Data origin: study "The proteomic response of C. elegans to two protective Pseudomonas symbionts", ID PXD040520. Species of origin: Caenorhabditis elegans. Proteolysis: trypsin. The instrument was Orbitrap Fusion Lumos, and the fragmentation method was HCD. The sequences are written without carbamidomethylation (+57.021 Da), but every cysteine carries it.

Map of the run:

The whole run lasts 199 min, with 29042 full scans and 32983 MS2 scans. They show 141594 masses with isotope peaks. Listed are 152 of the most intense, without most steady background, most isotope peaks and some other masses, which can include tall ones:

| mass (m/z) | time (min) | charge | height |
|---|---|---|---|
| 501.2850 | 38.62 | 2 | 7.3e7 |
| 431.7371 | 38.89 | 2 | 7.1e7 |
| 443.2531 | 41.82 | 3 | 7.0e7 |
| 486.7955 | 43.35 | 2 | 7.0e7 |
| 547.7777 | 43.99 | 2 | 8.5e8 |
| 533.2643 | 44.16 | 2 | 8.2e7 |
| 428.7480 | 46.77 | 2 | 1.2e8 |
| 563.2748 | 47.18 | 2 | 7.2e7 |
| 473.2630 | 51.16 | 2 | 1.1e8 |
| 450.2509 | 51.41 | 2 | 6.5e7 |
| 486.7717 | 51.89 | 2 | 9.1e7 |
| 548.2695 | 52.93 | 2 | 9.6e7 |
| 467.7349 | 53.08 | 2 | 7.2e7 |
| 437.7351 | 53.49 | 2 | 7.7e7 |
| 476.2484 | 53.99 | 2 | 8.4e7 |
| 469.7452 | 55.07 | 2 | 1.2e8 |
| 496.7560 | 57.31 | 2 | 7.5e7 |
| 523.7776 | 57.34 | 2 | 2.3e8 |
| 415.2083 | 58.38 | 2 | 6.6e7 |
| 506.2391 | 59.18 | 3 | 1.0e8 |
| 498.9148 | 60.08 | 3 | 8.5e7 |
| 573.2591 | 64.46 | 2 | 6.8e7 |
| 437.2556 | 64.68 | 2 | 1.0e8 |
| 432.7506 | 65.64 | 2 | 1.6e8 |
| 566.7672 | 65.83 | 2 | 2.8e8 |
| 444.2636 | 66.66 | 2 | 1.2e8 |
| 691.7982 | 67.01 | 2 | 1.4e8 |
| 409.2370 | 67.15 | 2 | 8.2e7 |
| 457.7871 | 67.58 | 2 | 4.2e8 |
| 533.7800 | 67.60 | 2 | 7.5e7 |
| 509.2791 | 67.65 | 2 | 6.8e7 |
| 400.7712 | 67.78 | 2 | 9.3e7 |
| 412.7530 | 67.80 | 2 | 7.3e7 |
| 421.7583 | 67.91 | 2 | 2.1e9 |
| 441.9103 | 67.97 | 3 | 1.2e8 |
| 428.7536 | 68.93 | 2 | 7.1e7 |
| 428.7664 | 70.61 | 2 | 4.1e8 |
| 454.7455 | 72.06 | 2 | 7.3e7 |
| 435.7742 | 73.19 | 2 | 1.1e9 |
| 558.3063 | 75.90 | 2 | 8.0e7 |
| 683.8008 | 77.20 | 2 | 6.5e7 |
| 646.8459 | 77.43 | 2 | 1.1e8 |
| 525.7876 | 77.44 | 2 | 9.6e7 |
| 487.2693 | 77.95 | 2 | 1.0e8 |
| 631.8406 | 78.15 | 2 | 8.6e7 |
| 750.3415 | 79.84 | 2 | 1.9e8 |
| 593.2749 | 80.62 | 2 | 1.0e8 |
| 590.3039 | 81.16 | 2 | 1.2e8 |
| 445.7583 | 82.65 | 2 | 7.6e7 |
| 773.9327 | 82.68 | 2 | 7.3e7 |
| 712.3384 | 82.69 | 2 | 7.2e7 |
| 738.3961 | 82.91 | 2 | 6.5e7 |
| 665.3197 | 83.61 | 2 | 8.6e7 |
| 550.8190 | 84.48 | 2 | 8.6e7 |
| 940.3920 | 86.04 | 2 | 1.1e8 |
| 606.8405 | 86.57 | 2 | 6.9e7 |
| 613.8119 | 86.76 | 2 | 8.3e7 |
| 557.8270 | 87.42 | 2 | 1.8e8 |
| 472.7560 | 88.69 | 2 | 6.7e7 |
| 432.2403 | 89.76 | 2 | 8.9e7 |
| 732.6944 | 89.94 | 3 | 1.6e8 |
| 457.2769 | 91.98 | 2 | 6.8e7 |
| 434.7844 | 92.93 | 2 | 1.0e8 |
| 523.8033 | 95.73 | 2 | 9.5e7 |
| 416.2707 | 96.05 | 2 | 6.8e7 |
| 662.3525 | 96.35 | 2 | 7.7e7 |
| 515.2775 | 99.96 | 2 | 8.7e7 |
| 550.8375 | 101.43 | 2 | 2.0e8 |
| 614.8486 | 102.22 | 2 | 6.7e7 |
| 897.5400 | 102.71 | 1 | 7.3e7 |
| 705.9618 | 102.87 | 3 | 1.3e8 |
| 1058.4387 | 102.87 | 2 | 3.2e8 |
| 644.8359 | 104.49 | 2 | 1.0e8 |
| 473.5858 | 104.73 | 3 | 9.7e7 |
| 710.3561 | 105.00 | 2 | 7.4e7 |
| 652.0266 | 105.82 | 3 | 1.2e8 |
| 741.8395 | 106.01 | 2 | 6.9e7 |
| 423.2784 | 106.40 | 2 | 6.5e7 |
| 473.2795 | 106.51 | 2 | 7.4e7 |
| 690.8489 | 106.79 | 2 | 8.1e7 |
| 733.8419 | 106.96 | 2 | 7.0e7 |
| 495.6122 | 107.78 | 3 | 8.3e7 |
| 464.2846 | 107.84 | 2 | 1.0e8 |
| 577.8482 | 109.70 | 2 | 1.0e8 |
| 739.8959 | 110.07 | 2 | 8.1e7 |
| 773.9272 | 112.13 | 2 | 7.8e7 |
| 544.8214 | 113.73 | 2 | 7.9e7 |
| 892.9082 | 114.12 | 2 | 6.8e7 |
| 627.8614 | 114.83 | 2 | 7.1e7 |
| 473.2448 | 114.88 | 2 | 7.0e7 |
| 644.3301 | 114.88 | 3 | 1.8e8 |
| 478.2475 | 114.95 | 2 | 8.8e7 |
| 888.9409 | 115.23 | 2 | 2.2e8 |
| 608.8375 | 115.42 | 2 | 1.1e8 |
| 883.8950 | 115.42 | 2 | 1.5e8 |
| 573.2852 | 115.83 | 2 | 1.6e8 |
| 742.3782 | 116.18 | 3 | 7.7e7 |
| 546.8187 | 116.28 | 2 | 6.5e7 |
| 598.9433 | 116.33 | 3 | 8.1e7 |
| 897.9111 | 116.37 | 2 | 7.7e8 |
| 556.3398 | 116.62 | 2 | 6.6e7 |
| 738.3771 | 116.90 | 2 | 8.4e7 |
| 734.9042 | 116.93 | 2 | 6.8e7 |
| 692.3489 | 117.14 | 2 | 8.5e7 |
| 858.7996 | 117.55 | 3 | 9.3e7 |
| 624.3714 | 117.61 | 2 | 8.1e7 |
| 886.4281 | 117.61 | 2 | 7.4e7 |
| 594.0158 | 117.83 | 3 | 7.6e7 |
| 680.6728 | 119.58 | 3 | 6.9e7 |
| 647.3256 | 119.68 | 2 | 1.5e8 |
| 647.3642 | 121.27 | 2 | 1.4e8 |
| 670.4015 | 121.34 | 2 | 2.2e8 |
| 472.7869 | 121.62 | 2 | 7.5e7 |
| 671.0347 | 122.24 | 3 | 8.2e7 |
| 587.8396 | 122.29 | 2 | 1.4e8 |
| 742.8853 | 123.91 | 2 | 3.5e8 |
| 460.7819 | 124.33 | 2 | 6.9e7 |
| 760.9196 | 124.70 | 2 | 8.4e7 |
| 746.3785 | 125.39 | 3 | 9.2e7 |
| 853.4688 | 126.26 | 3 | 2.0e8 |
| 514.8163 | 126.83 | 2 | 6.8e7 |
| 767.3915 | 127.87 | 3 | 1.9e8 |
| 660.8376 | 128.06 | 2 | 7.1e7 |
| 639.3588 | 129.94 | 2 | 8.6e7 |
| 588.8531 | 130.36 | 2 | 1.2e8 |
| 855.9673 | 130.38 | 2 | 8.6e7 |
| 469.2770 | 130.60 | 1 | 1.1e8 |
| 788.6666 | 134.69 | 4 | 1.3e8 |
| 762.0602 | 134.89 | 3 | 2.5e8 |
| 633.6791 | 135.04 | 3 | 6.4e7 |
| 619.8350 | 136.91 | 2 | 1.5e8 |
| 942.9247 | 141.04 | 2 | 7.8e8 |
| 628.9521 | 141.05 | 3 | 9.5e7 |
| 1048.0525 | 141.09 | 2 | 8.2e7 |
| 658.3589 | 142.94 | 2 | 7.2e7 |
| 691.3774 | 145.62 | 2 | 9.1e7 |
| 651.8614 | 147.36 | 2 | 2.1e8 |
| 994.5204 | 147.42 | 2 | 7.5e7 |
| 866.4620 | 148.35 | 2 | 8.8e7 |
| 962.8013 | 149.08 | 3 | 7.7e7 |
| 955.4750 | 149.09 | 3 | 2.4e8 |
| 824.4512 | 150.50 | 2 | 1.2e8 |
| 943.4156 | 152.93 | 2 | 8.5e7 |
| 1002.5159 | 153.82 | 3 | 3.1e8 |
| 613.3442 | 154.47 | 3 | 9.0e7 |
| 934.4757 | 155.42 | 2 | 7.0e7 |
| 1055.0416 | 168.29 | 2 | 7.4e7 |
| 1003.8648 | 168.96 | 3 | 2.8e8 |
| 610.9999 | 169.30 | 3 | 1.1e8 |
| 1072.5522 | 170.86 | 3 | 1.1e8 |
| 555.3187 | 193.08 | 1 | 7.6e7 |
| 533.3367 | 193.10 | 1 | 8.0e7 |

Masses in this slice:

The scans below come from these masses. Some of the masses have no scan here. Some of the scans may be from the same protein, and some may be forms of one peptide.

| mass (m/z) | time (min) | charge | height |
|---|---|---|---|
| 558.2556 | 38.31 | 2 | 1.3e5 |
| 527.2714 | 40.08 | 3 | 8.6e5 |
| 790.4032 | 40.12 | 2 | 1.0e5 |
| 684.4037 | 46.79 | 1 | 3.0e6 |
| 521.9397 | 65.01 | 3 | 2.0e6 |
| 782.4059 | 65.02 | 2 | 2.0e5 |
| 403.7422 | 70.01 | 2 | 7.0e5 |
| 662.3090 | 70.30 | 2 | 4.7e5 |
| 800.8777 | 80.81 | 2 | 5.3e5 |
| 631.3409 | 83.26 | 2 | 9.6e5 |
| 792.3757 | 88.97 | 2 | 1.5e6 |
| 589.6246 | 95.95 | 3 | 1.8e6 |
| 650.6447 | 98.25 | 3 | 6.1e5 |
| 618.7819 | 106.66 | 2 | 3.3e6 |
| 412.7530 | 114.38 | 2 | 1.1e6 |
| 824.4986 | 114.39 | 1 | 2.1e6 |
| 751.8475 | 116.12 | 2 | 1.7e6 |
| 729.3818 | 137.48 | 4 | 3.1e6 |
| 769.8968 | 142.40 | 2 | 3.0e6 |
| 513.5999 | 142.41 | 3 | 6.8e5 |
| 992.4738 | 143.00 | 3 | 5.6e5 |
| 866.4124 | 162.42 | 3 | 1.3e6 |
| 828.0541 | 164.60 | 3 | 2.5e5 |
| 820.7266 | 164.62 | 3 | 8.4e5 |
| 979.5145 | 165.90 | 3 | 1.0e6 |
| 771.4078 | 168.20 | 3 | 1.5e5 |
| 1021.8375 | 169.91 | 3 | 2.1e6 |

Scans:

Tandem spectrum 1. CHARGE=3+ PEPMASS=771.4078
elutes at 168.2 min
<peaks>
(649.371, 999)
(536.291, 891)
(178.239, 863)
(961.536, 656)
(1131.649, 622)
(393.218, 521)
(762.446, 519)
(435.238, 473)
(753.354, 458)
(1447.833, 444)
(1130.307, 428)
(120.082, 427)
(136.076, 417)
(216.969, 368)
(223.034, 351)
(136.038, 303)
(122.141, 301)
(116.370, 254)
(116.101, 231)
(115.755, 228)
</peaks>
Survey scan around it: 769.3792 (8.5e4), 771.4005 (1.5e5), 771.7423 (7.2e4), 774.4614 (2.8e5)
Assigned peaks: 120.08 (imm F), 136.08 (imm Y), 435.24 (y3+), 536.29 (y4+), 649.37 (y5+), 762.45 (y6+), 961.54 (y8+), 1131.65 (y10+)
Possible sequences: {"ISGYPGMLNTFGIAQLLTPYR": "90%"}
From: Protein pid-3 (pid-3, O76616)

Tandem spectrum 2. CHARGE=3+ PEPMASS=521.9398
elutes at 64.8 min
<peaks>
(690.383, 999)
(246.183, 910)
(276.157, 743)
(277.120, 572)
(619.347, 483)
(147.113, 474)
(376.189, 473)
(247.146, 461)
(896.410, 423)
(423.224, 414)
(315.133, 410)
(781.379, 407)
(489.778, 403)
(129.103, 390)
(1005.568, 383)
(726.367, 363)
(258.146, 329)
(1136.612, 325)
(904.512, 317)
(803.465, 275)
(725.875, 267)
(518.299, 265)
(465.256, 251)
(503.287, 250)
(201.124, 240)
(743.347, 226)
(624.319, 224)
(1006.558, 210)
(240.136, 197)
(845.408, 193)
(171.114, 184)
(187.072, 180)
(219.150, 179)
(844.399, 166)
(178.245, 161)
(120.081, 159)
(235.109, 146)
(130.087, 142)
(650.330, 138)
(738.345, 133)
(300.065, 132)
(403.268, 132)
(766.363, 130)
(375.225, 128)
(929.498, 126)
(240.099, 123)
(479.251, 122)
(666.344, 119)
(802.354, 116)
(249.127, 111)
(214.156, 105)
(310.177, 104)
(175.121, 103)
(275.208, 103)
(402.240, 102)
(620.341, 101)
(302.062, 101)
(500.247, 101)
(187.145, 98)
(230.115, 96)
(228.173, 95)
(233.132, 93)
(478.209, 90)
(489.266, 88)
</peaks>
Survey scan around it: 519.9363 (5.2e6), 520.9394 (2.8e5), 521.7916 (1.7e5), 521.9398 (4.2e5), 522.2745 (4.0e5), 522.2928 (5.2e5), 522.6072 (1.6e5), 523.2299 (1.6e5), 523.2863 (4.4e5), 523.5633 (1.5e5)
Assigned peaks: 129.10 (y1-H2O+), 130.09 (y1-NH3+), 147.11 (y1+), 171.11 (b2+), 275.21 (y2+), 310.18 (y5++), 315.13 (internal-GEQ), 402.24 (y7++), 403.27 (y3+), 503.29 (y9++), 518.30 (y4+), 619.35 (y5+), 624.32 (y11-NH3++), 690.38 (y6+), 725.88 (y13++), 743.35 (b7-H2O+), 803.47 (y7+), 904.51 (y8+), 1005.57 (y9+), 1136.61 (y10+)
Possible sequences: {"IGEQMTTIATDQKK": "99%"}
From: Proteasome subunit beta type-3 (pbs-3, Q23237)

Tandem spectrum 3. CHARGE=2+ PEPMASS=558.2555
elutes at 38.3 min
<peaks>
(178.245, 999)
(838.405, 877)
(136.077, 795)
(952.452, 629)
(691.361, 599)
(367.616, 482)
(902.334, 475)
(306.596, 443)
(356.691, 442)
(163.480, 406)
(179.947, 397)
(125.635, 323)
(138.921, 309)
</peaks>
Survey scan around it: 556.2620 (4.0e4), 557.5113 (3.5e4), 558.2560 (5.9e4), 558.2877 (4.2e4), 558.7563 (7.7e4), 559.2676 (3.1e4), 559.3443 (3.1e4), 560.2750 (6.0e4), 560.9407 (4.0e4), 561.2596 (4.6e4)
Assigned peaks: 136.08 (imm Y), 691.36 (y6+), 838.41 (y7+), 952.45 (y8+)
Possible sequences: {"YNM(ox)ENLTSK": "90%"}
From: Fatty acid-binding protein homolog 3 (lbp-3, Q20222) (or a close relative)

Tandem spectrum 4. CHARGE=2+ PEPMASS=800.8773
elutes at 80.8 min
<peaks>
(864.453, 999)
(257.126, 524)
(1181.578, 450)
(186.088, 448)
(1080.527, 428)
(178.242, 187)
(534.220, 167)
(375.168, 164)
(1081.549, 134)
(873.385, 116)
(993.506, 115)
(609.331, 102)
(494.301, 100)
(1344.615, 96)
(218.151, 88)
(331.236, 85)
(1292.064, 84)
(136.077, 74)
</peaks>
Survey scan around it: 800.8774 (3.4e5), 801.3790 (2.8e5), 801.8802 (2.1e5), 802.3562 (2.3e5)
Assigned peaks: 136.08 (imm Y), 186.09 (b2+), 218.15 (y2+), 257.13 (b3+), 331.24 (y3+), 494.30 (y4+), 534.22 (internal-PSADY), 609.33 (y5+), 864.45 (y8+), 1080.53 (y10+), 1181.58 (y11+)
Possible sequences: {"ANAYTSEPSADYLAK": "99%"}
From: V-type proton ATPase subunit S1 (vha-19, Q9TYW1)

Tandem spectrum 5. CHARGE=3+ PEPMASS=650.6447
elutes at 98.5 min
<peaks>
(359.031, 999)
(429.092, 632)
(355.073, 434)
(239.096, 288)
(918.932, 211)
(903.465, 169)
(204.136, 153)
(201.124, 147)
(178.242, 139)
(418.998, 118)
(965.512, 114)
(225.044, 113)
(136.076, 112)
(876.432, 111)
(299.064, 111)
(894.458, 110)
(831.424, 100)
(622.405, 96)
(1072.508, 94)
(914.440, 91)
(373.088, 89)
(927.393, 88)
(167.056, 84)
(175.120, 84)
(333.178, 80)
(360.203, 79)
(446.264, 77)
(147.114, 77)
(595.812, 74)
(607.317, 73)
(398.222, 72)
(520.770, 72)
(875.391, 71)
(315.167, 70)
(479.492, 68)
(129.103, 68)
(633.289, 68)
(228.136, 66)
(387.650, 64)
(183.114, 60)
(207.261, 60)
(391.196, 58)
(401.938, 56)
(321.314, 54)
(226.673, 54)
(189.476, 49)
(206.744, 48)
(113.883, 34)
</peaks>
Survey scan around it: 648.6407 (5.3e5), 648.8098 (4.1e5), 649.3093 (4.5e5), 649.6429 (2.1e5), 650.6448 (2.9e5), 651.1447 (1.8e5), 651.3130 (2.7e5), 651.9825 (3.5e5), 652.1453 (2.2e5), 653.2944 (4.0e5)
Assigned peaks: none
Possible sequences: no reliable match

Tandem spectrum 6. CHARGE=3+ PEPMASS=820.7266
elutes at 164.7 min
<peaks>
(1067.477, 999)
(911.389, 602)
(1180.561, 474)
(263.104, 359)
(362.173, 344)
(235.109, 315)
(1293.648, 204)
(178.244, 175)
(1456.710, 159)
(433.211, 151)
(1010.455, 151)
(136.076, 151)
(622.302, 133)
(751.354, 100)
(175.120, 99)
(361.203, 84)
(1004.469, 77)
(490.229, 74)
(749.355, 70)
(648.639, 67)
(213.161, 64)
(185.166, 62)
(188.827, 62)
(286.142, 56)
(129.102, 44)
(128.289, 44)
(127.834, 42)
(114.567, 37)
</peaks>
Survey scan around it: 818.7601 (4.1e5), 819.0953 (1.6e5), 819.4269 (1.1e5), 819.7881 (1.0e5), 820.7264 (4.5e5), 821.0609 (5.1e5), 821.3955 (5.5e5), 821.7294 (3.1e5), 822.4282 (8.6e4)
Assigned peaks: 136.08 (imm Y), 175.12 (y1+), 235.11 (a2+), 263.10 (b2+), 361.20 (y2+), 362.17 (b3+), 433.21 (b4+), 751.35 (y5+), 911.39 (y6+), 1004.47 (b10+), 1010.46 (y7+), 1067.48 (y8+), 1180.56 (y9+), 1293.65 (y10+), 1456.71 (y11+)
Possible sequences: {"DFVAVGTGQEYLLGVCENFWR": "99%"}
From: Proteasome subunit beta type-3 (pbs-3, Q23237)

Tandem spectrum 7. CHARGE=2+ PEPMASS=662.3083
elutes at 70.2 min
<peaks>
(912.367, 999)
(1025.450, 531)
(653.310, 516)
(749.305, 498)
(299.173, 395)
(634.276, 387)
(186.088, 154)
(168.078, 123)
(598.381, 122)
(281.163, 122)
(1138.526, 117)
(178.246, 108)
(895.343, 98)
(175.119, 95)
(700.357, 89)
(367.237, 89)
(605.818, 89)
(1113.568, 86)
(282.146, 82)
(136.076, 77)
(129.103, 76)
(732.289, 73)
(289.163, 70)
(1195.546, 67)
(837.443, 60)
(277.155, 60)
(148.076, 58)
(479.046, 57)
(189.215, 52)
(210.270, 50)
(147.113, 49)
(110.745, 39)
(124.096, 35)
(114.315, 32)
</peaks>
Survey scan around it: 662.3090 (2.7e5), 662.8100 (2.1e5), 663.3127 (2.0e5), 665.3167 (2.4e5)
Assigned peaks: 136.08 (imm Y), 168.08 (b2-H2O+), 175.12 (y1+), 186.09 (b2+), 277.16 (internal-LY), 281.16 (b3-H2O+), 282.15 (b3-NH3+), 289.16 (y2+), 299.17 (b3+), 634.28 (y5+), 653.31 (parent-H2O++), 749.31 (y6+), 895.34 (y7-NH3+), 912.37 (y7+), 1025.45 (y8+), 1138.53 (y9+), 1195.55 (y10+)
Possible sequences: {"QGLLYDNCANR": "99%"}
From: Protein pid-3 (pid-3, O76616)

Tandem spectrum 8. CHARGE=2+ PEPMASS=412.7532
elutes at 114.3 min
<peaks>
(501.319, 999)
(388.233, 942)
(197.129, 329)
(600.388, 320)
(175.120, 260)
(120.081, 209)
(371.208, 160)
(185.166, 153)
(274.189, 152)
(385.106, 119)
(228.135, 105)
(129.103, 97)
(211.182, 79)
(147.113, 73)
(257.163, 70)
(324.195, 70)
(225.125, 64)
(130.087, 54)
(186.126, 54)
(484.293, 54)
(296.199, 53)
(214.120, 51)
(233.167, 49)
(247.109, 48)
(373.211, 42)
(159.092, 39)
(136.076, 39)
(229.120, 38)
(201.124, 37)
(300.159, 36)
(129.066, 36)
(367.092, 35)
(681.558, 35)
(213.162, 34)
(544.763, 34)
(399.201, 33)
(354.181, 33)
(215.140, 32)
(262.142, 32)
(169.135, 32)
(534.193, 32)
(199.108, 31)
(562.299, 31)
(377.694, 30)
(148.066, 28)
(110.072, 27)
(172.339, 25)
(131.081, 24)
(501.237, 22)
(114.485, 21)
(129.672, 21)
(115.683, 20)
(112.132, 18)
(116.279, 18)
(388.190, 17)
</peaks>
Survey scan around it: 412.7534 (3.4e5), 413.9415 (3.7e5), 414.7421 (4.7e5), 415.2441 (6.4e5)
Assigned peaks: 175.12 (y1+), 185.17 (internal-IV-CO), 186.13 (internal-NV-CO), 197.13 (a2+), 213.16 (internal-IV), 214.12 (internal-NV), 225.13 (b2+), 228.14 (internal-IN), 257.16 (y2-NH3+), 274.19 (y2+), 296.20 (a3+), 324.20 (b3+), 371.21 (y3-NH3+), 388.23 (y3+), 484.29 (y4-NH3+), 501.32 (y4+), 600.39 (y5+)
Possible sequences: {"(pyro)-QIVINVR": "99%"}
From: V-type proton ATPase subunit S1 (vha-19, Q9TYW1)

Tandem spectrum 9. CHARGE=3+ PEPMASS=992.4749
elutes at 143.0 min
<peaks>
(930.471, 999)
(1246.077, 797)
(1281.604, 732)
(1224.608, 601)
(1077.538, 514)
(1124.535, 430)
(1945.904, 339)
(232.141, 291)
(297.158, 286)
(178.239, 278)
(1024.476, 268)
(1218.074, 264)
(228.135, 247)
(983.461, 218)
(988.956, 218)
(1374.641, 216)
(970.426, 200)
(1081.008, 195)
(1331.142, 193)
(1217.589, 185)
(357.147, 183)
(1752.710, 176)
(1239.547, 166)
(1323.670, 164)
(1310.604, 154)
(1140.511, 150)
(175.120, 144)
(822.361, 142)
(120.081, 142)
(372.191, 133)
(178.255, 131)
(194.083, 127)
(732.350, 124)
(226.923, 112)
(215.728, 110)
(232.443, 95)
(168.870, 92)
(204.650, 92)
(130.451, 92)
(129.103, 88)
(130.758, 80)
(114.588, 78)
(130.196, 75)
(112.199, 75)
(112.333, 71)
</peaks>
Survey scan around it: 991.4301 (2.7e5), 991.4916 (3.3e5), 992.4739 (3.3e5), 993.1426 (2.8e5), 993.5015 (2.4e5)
Assigned peaks: none
Possible sequences: no reliable match

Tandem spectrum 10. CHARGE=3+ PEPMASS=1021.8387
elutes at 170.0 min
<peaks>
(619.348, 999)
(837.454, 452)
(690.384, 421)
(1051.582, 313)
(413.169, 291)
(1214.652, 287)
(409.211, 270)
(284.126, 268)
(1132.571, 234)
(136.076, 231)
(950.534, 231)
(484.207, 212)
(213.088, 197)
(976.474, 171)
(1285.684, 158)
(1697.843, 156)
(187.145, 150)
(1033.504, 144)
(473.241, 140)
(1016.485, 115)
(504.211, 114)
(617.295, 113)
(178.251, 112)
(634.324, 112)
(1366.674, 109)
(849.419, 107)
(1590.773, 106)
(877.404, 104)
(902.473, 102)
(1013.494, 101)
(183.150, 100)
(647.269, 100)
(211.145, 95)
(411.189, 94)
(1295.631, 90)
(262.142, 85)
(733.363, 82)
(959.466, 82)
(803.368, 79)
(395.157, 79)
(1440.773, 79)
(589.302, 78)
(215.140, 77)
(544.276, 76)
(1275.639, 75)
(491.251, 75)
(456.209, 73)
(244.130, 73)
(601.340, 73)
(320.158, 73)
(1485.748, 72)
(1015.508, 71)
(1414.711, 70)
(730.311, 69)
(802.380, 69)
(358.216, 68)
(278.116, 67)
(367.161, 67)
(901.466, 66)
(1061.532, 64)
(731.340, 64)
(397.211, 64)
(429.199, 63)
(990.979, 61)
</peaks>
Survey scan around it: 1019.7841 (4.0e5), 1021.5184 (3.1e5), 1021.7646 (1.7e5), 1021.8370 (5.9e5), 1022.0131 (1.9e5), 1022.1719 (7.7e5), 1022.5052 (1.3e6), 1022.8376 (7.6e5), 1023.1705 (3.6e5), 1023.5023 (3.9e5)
Assigned peaks: 136.08 (imm Y), 183.15 (internal-PL-CO), 187.15 (internal-TL-CO), 211.15 (internal-PL), 213.09 (internal-PD), 215.14 (internal-TL), 244.13 (b3+), 262.14 (y2+), 278.12 (internal-YN), 284.13 (internal-APD), 358.22 (internal-PLF), 409.21 (y3+), 413.17 (internal-PDAE), 473.24 (internal-PLFD), 484.21 (internal-PDAEA), 504.21 (b5-NH3+), 601.34 (y5-H2O+), 617.30 (b6-NH3+), 619.35 (y5+), 634.32 (b6+), 647.27 (internal-PDAEAY), 690.38 (y6+), 731.34 (b7-H2O+), 802.38 (b8-H2O+), 803.37 (b8-NH3+), 837.45 (y7+), 849.42 (y15++), 877.40 (b9+), 950.53 (y8+), 976.47 (b10+), 1016.49 (b11-NH3+), 1033.50 (b11+), 1051.58 (y9+), 1132.57 (b12+), 1214.65 (y10+), 1285.68 (y11+), 1295.63 (b13+), 1366.67 (b14+), 1414.71 (y12+), 1485.75 (y13+), 1697.84 (y15+)
Possible sequences: {"SGVYNLDAGVGVYAPDAEAYTLFAPLFDK": "99%"}
From: arginine kinase (CELE_W10C8.5, O45011)

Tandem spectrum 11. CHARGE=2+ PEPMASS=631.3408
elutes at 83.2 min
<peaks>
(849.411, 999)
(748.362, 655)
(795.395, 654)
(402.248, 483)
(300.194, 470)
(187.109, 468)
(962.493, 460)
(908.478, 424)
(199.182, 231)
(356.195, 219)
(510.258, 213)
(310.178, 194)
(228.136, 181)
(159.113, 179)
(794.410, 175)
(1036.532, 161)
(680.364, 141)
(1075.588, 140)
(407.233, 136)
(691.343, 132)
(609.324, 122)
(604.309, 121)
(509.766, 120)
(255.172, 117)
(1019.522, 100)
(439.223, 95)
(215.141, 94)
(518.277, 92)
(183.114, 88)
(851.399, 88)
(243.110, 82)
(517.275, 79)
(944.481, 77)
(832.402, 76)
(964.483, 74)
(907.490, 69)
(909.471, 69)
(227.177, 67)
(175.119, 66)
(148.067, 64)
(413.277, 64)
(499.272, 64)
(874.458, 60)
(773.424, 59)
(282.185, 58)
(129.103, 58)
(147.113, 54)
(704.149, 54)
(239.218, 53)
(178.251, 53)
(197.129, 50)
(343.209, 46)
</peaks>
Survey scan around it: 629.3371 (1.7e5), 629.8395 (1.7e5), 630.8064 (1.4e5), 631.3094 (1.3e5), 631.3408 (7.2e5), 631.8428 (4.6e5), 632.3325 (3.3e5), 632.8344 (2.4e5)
Assigned peaks: 159.11 (a2+), 175.12 (y1+), 187.11 (b2+), 197.13 (internal-IT-H2O), 199.18 (internal-II-CO), 215.14 (internal-IT), 227.18 (internal-II), 228.14 (internal-GIG), 282.19 (b3-H2O+), 300.19 (b3+), 402.25 (y4+), 413.28 (b4+), 517.28 (y5+), 604.31 (y6+), 691.34 (y7+), 748.36 (y8+), 849.41 (y9+), 944.48 (y10-H2O+), 962.49 (y10+), 1075.59 (y11+)
Possible sequences: {"SVIITGSSN(deam)GIGR": "99%"}
From: DeHydrogenases, Short chain (CELE_F25D1.5, Q19774)

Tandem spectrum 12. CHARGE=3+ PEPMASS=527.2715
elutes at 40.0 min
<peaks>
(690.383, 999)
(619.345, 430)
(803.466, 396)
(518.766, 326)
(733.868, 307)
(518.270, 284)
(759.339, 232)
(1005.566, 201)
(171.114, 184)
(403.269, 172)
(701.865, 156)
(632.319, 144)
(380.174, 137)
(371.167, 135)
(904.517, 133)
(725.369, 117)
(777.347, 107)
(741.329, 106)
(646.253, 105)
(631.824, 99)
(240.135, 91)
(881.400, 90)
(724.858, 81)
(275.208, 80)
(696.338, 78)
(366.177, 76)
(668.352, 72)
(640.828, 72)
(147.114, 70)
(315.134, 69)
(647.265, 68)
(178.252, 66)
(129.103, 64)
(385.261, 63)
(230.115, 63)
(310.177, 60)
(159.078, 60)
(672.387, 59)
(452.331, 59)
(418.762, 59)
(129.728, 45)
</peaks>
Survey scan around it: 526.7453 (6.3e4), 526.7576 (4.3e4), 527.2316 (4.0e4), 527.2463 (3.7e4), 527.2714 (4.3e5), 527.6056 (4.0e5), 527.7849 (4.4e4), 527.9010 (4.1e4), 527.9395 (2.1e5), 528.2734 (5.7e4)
Relative to scan 2, the neutral mass is about 16.00 Da heavier. The peaks in common include that scan's y2+, y3+, y5+, y5++, y6+, y7+, y8+ and y9+. Moved by the same mass, divided by the ion's charge: that scan's y13++ to 733.87.
Assigned peaks: 129.10 (y1-H2O+), 147.11 (y1+), 171.11 (b2+), 275.21 (y2+), 310.18 (y5++), 315.13 (internal-GEQ), 385.26 (y3-H2O+), 403.27 (y3+), 619.35 (y5+), 631.82 (y11-H2O++), 632.32 (y11-NH3++), 640.83 (y11++), 690.38 (y6+), 701.87 (y13-CH4SO++), 724.86 (y13-H2O++), 733.87 (y13++), 759.34 (b7-H2O+), 777.35 (b7+), 803.47 (y7+), 904.52 (y8+), 1005.57 (y9+)
Possible sequences: {"IGEQM(ox)TTIATDQKK": "99%"}
From: Proteasome subunit beta type-3 (pbs-3, Q23237)

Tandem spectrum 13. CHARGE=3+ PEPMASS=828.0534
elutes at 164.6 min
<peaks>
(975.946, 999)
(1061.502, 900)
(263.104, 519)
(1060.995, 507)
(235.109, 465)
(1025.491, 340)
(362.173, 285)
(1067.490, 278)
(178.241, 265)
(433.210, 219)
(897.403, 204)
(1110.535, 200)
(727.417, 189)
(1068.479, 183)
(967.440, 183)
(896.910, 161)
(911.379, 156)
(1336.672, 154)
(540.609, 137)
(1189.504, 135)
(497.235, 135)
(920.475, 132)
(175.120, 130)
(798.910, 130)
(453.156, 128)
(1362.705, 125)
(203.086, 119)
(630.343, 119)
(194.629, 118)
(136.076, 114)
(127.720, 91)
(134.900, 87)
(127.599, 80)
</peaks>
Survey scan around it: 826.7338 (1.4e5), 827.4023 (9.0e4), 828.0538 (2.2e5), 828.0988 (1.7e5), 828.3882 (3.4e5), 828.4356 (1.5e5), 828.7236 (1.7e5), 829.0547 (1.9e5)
Assigned peaks: 136.08 (imm Y), 175.12 (y1+), 235.11 (a2+), 263.10 (b2+), 362.17 (b3+), 433.21 (b4+), 896.91 (y14++), 911.38 (y6+), 967.44 (y16-NH3++), 975.95 (y16++), 1061.00 (y18++), 1061.50 (y18++ 13C), 1110.54 (y19++)
Possible sequences: {"DFVAVGTGQEYLLGVCENFWR + a sodium ion in place of a proton (+21.982 Da) (site open)": "40%"}
From: Proteasome subunit beta type-3 (pbs-3, Q23237), if the peptide is right

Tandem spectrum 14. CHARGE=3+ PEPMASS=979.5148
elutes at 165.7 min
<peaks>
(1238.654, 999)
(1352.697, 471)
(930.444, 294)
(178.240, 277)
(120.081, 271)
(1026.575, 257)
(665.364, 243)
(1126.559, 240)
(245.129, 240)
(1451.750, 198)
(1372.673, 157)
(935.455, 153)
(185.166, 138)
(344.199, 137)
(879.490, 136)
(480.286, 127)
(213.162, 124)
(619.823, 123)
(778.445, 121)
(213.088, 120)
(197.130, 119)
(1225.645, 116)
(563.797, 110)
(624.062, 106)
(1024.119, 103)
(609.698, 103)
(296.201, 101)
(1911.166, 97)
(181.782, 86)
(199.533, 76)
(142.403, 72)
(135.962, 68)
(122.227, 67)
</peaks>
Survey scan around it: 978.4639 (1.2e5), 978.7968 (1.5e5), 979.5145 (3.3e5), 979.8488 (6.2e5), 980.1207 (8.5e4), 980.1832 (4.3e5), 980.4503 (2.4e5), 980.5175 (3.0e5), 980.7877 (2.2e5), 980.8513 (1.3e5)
Assigned peaks: 120.08 (imm F), 185.17 (a2+), 197.13 (internal-PV), 213.09 (internal-PD), 213.16 (b2+), 480.29 (y4+), 619.82 (y11++), 665.36 (y6+), 778.45 (y7+), 879.49 (y8+), 930.44 (b9+), 1026.58 (y9+), 1126.56 (b11+), 1225.65 (b12+), 1238.65 (y11+), 1352.70 (y12+), 1372.67 (b13+), 1451.75 (y13+)
Possible sequences: {"LVESATAEEPVVFIVNPDFTLGQFSVK": "99%"}
From: V-type proton ATPase subunit S1 (vha-19, Q9TYW1)

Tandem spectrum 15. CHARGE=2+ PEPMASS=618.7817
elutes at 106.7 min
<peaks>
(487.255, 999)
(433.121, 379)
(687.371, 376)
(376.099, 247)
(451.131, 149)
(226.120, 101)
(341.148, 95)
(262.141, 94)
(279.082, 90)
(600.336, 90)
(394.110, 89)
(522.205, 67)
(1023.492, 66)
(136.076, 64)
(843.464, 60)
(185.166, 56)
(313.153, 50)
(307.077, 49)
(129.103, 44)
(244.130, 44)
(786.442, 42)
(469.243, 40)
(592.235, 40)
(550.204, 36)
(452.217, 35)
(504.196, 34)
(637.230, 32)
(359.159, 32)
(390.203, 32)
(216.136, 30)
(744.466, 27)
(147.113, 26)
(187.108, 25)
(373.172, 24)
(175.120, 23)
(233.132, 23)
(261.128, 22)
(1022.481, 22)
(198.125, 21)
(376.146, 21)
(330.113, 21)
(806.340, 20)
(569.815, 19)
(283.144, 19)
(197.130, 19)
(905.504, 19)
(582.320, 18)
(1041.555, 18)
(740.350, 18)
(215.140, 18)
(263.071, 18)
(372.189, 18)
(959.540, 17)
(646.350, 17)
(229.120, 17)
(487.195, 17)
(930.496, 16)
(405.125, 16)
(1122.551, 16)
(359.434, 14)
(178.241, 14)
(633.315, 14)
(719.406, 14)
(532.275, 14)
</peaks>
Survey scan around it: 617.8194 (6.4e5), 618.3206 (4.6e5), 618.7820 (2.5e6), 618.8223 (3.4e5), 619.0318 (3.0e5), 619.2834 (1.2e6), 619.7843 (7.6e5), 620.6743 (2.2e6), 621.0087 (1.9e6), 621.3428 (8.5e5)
Assigned peaks: none
Possible sequences: unassigned

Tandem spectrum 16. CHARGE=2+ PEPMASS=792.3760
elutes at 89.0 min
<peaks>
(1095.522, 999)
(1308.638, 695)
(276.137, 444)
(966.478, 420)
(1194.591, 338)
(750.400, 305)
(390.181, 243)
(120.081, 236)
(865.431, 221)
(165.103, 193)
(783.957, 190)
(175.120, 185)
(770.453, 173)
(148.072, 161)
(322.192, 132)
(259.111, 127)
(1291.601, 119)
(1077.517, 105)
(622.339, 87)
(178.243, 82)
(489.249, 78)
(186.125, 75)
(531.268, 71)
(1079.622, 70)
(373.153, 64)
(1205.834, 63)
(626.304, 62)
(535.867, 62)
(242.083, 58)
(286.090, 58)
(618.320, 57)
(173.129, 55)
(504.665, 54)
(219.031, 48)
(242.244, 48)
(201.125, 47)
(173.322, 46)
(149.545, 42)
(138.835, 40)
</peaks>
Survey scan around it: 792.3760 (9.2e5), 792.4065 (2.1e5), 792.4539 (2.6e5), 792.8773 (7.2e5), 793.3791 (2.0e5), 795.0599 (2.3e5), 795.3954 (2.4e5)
Assigned peaks: 120.08 (imm F), 175.12 (y1+), 259.11 (b2-NH3+), 276.14 (b2+), 322.19 (y2+), 373.15 (b3-NH3+), 390.18 (b3+), 489.25 (b4+), 622.34 (y5+), 750.40 (y6+), 865.43 (y7+), 966.48 (y8+), 1077.52 (y9-H2O+), 1095.52 (y9+), 1194.59 (y10+), 1291.60 (y11-NH3+), 1308.64 (y11+)
Possible sequences: {"FQNVETDQNSVFR": "99%"}
From: Protein pid-3 (pid-3, O76616)

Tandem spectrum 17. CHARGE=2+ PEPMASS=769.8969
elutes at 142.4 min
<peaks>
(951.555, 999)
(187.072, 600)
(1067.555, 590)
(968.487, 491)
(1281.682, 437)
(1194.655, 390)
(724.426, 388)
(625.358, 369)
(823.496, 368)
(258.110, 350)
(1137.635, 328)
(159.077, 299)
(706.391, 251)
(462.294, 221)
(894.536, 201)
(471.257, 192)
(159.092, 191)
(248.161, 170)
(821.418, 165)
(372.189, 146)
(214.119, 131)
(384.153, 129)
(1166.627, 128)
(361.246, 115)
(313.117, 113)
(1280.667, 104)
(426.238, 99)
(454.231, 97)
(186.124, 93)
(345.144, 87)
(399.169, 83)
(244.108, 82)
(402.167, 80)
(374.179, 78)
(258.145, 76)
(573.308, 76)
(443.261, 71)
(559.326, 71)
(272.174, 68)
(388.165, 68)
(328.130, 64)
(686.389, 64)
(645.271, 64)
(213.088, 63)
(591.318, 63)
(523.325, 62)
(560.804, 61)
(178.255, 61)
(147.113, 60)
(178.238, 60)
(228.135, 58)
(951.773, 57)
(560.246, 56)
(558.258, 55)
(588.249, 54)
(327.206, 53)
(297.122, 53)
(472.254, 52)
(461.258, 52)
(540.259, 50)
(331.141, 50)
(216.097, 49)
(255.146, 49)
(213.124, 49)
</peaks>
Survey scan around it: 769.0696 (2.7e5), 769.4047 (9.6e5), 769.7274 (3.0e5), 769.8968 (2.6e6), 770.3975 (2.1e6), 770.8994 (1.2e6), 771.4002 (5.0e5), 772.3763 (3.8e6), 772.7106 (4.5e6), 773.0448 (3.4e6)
Assigned peaks: 147.11 (y1+), 159.08 (a2+), 159.09 (imm W), 187.07 (b2+), 216.10 (internal-ASG), 228.14 (internal-GAV), 244.11 (internal-GW), 248.16 (y2+), 258.11 (b3+), 327.21 (internal-GAVV), 331.14 (internal-SGW), 345.14 (b4+), 361.25 (y3+), 384.15 (b5-H2O+), 388.17 (internal-SGWG), 402.17 (b5+), 462.29 (y4+), 560.25 (a6+), 560.80 (y10-NH3++), 588.25 (b6+), 625.36 (y5+), 645.27 (b7+), 724.43 (y6+), 823.50 (y7+), 894.54 (y8+), 951.56 (y9+), 1137.64 (y10+), 1194.66 (y11+), 1281.68 (y12+)
Possible sequences: {"DAASGWGAVVYTITK": "99%"}
From: Proteasome subunit beta type-3 (pbs-3, Q23237)
Probably mixed in: TGVNVVFDFVTSPR (2+, m/z 769.40): 258.15 (b3+), 272.17 (y2+), 372.19 (b4+), 471.26 (b5+), 559.33 (y5+), 706.39 (y6+), 821.42 (y7+), 968.49 (y8+), 1067.56 (y9+), 1166.63 (y10+), 1280.67 (y11+)

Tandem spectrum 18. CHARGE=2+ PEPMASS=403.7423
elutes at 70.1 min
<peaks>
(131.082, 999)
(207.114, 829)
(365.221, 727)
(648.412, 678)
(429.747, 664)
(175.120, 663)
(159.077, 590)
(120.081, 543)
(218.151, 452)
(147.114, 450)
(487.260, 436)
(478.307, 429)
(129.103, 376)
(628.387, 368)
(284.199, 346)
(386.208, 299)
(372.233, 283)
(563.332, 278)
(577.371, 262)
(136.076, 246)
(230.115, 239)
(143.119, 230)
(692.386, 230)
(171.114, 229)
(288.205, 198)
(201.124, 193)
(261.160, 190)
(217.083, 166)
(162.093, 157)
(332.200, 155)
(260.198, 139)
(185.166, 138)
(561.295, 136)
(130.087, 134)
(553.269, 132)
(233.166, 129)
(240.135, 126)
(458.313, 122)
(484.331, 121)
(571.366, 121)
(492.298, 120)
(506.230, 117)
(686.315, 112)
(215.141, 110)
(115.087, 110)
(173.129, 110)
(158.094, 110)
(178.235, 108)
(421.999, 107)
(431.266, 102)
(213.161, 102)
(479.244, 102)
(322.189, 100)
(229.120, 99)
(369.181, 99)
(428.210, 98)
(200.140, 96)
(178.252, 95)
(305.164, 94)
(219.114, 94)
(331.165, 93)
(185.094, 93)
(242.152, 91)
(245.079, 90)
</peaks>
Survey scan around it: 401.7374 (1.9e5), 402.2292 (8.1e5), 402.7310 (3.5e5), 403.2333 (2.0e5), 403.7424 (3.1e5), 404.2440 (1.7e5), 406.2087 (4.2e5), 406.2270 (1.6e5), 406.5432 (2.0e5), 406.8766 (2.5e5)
Assigned peaks: 120.08 (imm F), 129.10 (y1-H2O+), 130.09 (y1-NH3+), 131.08 (a2+), 147.11 (y1+), 159.08 (b2+), 200.14 (y2-H2O+), 201.12 (y2-NH3+), 218.15 (y2+), 230.12 (b3+), 242.15 (internal-AAV), 284.20 (internal-AVI), 332.20 (internal-IFA), 365.22 (y3+), 431.27 (internal-AVIF), 478.31 (y4+), 577.37 (y5+), 648.41 (y6+)
Possible sequences: {"SAAVIFAK": "99%"}
From: DeHydrogenases, Short chain (CELE_F25D1.5, Q19774)

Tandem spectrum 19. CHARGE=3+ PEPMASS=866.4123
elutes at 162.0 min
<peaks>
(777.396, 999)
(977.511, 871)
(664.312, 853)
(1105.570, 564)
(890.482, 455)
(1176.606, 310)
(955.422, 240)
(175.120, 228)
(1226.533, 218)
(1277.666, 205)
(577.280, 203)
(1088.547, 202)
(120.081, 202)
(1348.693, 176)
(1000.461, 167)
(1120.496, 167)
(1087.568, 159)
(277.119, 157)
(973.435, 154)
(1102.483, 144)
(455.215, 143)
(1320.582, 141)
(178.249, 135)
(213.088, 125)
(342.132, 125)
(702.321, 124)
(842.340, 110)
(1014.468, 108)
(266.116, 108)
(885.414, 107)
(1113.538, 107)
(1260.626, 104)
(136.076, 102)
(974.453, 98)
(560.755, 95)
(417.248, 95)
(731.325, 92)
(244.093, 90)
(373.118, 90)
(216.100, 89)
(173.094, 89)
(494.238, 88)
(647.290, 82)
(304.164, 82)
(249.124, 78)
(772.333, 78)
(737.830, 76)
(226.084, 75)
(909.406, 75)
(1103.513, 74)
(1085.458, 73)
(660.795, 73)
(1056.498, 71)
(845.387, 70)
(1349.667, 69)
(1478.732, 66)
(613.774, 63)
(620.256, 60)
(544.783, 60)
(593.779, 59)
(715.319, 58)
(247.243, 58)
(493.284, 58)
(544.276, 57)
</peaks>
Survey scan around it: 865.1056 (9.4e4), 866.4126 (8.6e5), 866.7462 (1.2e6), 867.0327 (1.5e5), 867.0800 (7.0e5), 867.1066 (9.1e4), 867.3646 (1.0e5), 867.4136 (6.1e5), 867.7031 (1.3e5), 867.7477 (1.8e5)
Assigned peaks: 120.08 (imm F), 173.09 (internal-AT), 175.12 (y1+), 213.09 (internal-PD), 216.10 (a2+), 226.08 (b2-H2O+), 244.09 (b2+), 249.12 (internal-FE-CO), 277.12 (internal-FE), 304.16 (y2+), 342.13 (internal-PDE), 373.12 (b3-H2O+), 417.25 (y3+), 455.22 (internal-PDEL), 544.78 (y9-NH3++), 560.76 (b9++), 577.28 (y4+), 647.29 (y5-NH3+), 660.80 (b11++), 664.31 (y5+), 702.32 (b12-H2O++), 731.33 (internal-PDELFE), 737.83 (b13-H2O++), 777.40 (y6+), 842.34 (b7-H2O+), 845.39 (b15-H2O++), 890.48 (y7+), 955.42 (b8-H2O+), 973.44 (b8+), 977.51 (y8+), 1056.50 (b9-CH4SO+), 1087.57 (y9-H2O+), 1088.55 (y9-NH3+), 1102.48 (b9-H2O+), 1105.57 (y9+), 1120.50 (b9+), 1176.61 (y10+), 1260.63 (y11-NH3+), 1277.67 (y11+), 1320.58 (b11+), 1348.69 (y12+)
Possible sequences: {"ENM(ox)KPDELFEATAQSILSCLER": "99%"}
From: Proteasome subunit beta type-3 (pbs-3, Q23237)

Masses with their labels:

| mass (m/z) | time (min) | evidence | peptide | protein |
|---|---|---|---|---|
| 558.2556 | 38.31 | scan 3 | YNM(ox)ENLTSK | lbp-3 (or a close relative) |
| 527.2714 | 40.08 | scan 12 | IGEQM(ox)TTIATDQKK | pbs-3 |
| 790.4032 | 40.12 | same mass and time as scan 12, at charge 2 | IGEQM(ox)TTIATDQKK | pbs-3 |
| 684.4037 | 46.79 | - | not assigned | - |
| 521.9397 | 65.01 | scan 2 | IGEQMTTIATDQKK | pbs-3 |
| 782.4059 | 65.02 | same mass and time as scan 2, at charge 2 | IGEQMTTIATDQKK | pbs-3 |
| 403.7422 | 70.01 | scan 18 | SAAVIFAK | DeHydrogenases, Short chain (Q19774) |
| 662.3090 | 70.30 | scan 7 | QGLLYDNCANR | pid-3 |
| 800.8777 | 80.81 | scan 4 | ANAYTSEPSADYLAK | vha-19 |
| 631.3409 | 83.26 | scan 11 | SVIITGSSN(deam)GIGR | DeHydrogenases, Short chain (Q19774) |
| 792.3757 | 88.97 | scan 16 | FQNVETDQNSVFR | pid-3 |
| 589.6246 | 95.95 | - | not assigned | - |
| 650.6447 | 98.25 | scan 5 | not assigned | - |
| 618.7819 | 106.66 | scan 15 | not assigned | - |
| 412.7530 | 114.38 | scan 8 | (pyro)-QIVINVR | vha-19 |
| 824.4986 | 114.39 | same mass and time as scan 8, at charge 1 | (pyro)-QIVINVR | vha-19 |
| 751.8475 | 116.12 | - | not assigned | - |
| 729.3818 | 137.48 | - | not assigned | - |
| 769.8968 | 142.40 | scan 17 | DAASGWGAVVYTITK | pbs-3 |
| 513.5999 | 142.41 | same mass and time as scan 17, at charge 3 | DAASGWGAVVYTITK | pbs-3 |
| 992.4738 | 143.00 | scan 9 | not assigned | - |
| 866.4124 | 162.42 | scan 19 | ENM(ox)KPDELFEATAQSILSCLER | pbs-3 |
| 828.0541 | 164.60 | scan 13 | DFVAVGTGQEYLLGVCENFWR and a sodium ion in place of a proton (+21.982 Da), position not fixed by the fragments (only a guess) | pbs-3, if the peptide is right |
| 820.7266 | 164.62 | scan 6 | DFVAVGTGQEYLLGVCENFWR | pbs-3 |
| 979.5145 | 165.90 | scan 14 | LVESATAEEPVVFIVNPDFTLGQFSVK | vha-19 |
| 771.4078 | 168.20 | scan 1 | ISGYPGMLNTFGIAQLLTPYR | pid-3 |
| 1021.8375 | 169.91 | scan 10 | SGVYNLDAGVGVYAPDAEAYTLFAPLFDK | arginine kinase (O45011) |

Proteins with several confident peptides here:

- Scans 1, 7 and 16: 3 peptides of Protein pid-3 (pid-3, O76616). These scans cover residues 116-139 and 207-227 of its 307 residues.
- Scans 2, 6, 12, 17 and 19: 4 peptides of Proteasome subunit beta type-3 (pbs-3, Q23237). These scans cover residues 28-41 and 134-191 of its 204 residues. Scan 13 may belong here too.
- Scans 4, 8 and 14: 3 peptides of V-type proton ATPase subunit S1 (vha-19, Q9TYW1). These scans cover residues 36-77 and 444-450 of its 451 residues.
- Scans 11 and 18: 2 peptides of DeHydrogenases, Short chain (CELE_F25D1.5, Q19774). These scans cover residues 8-28 of its 277 residues.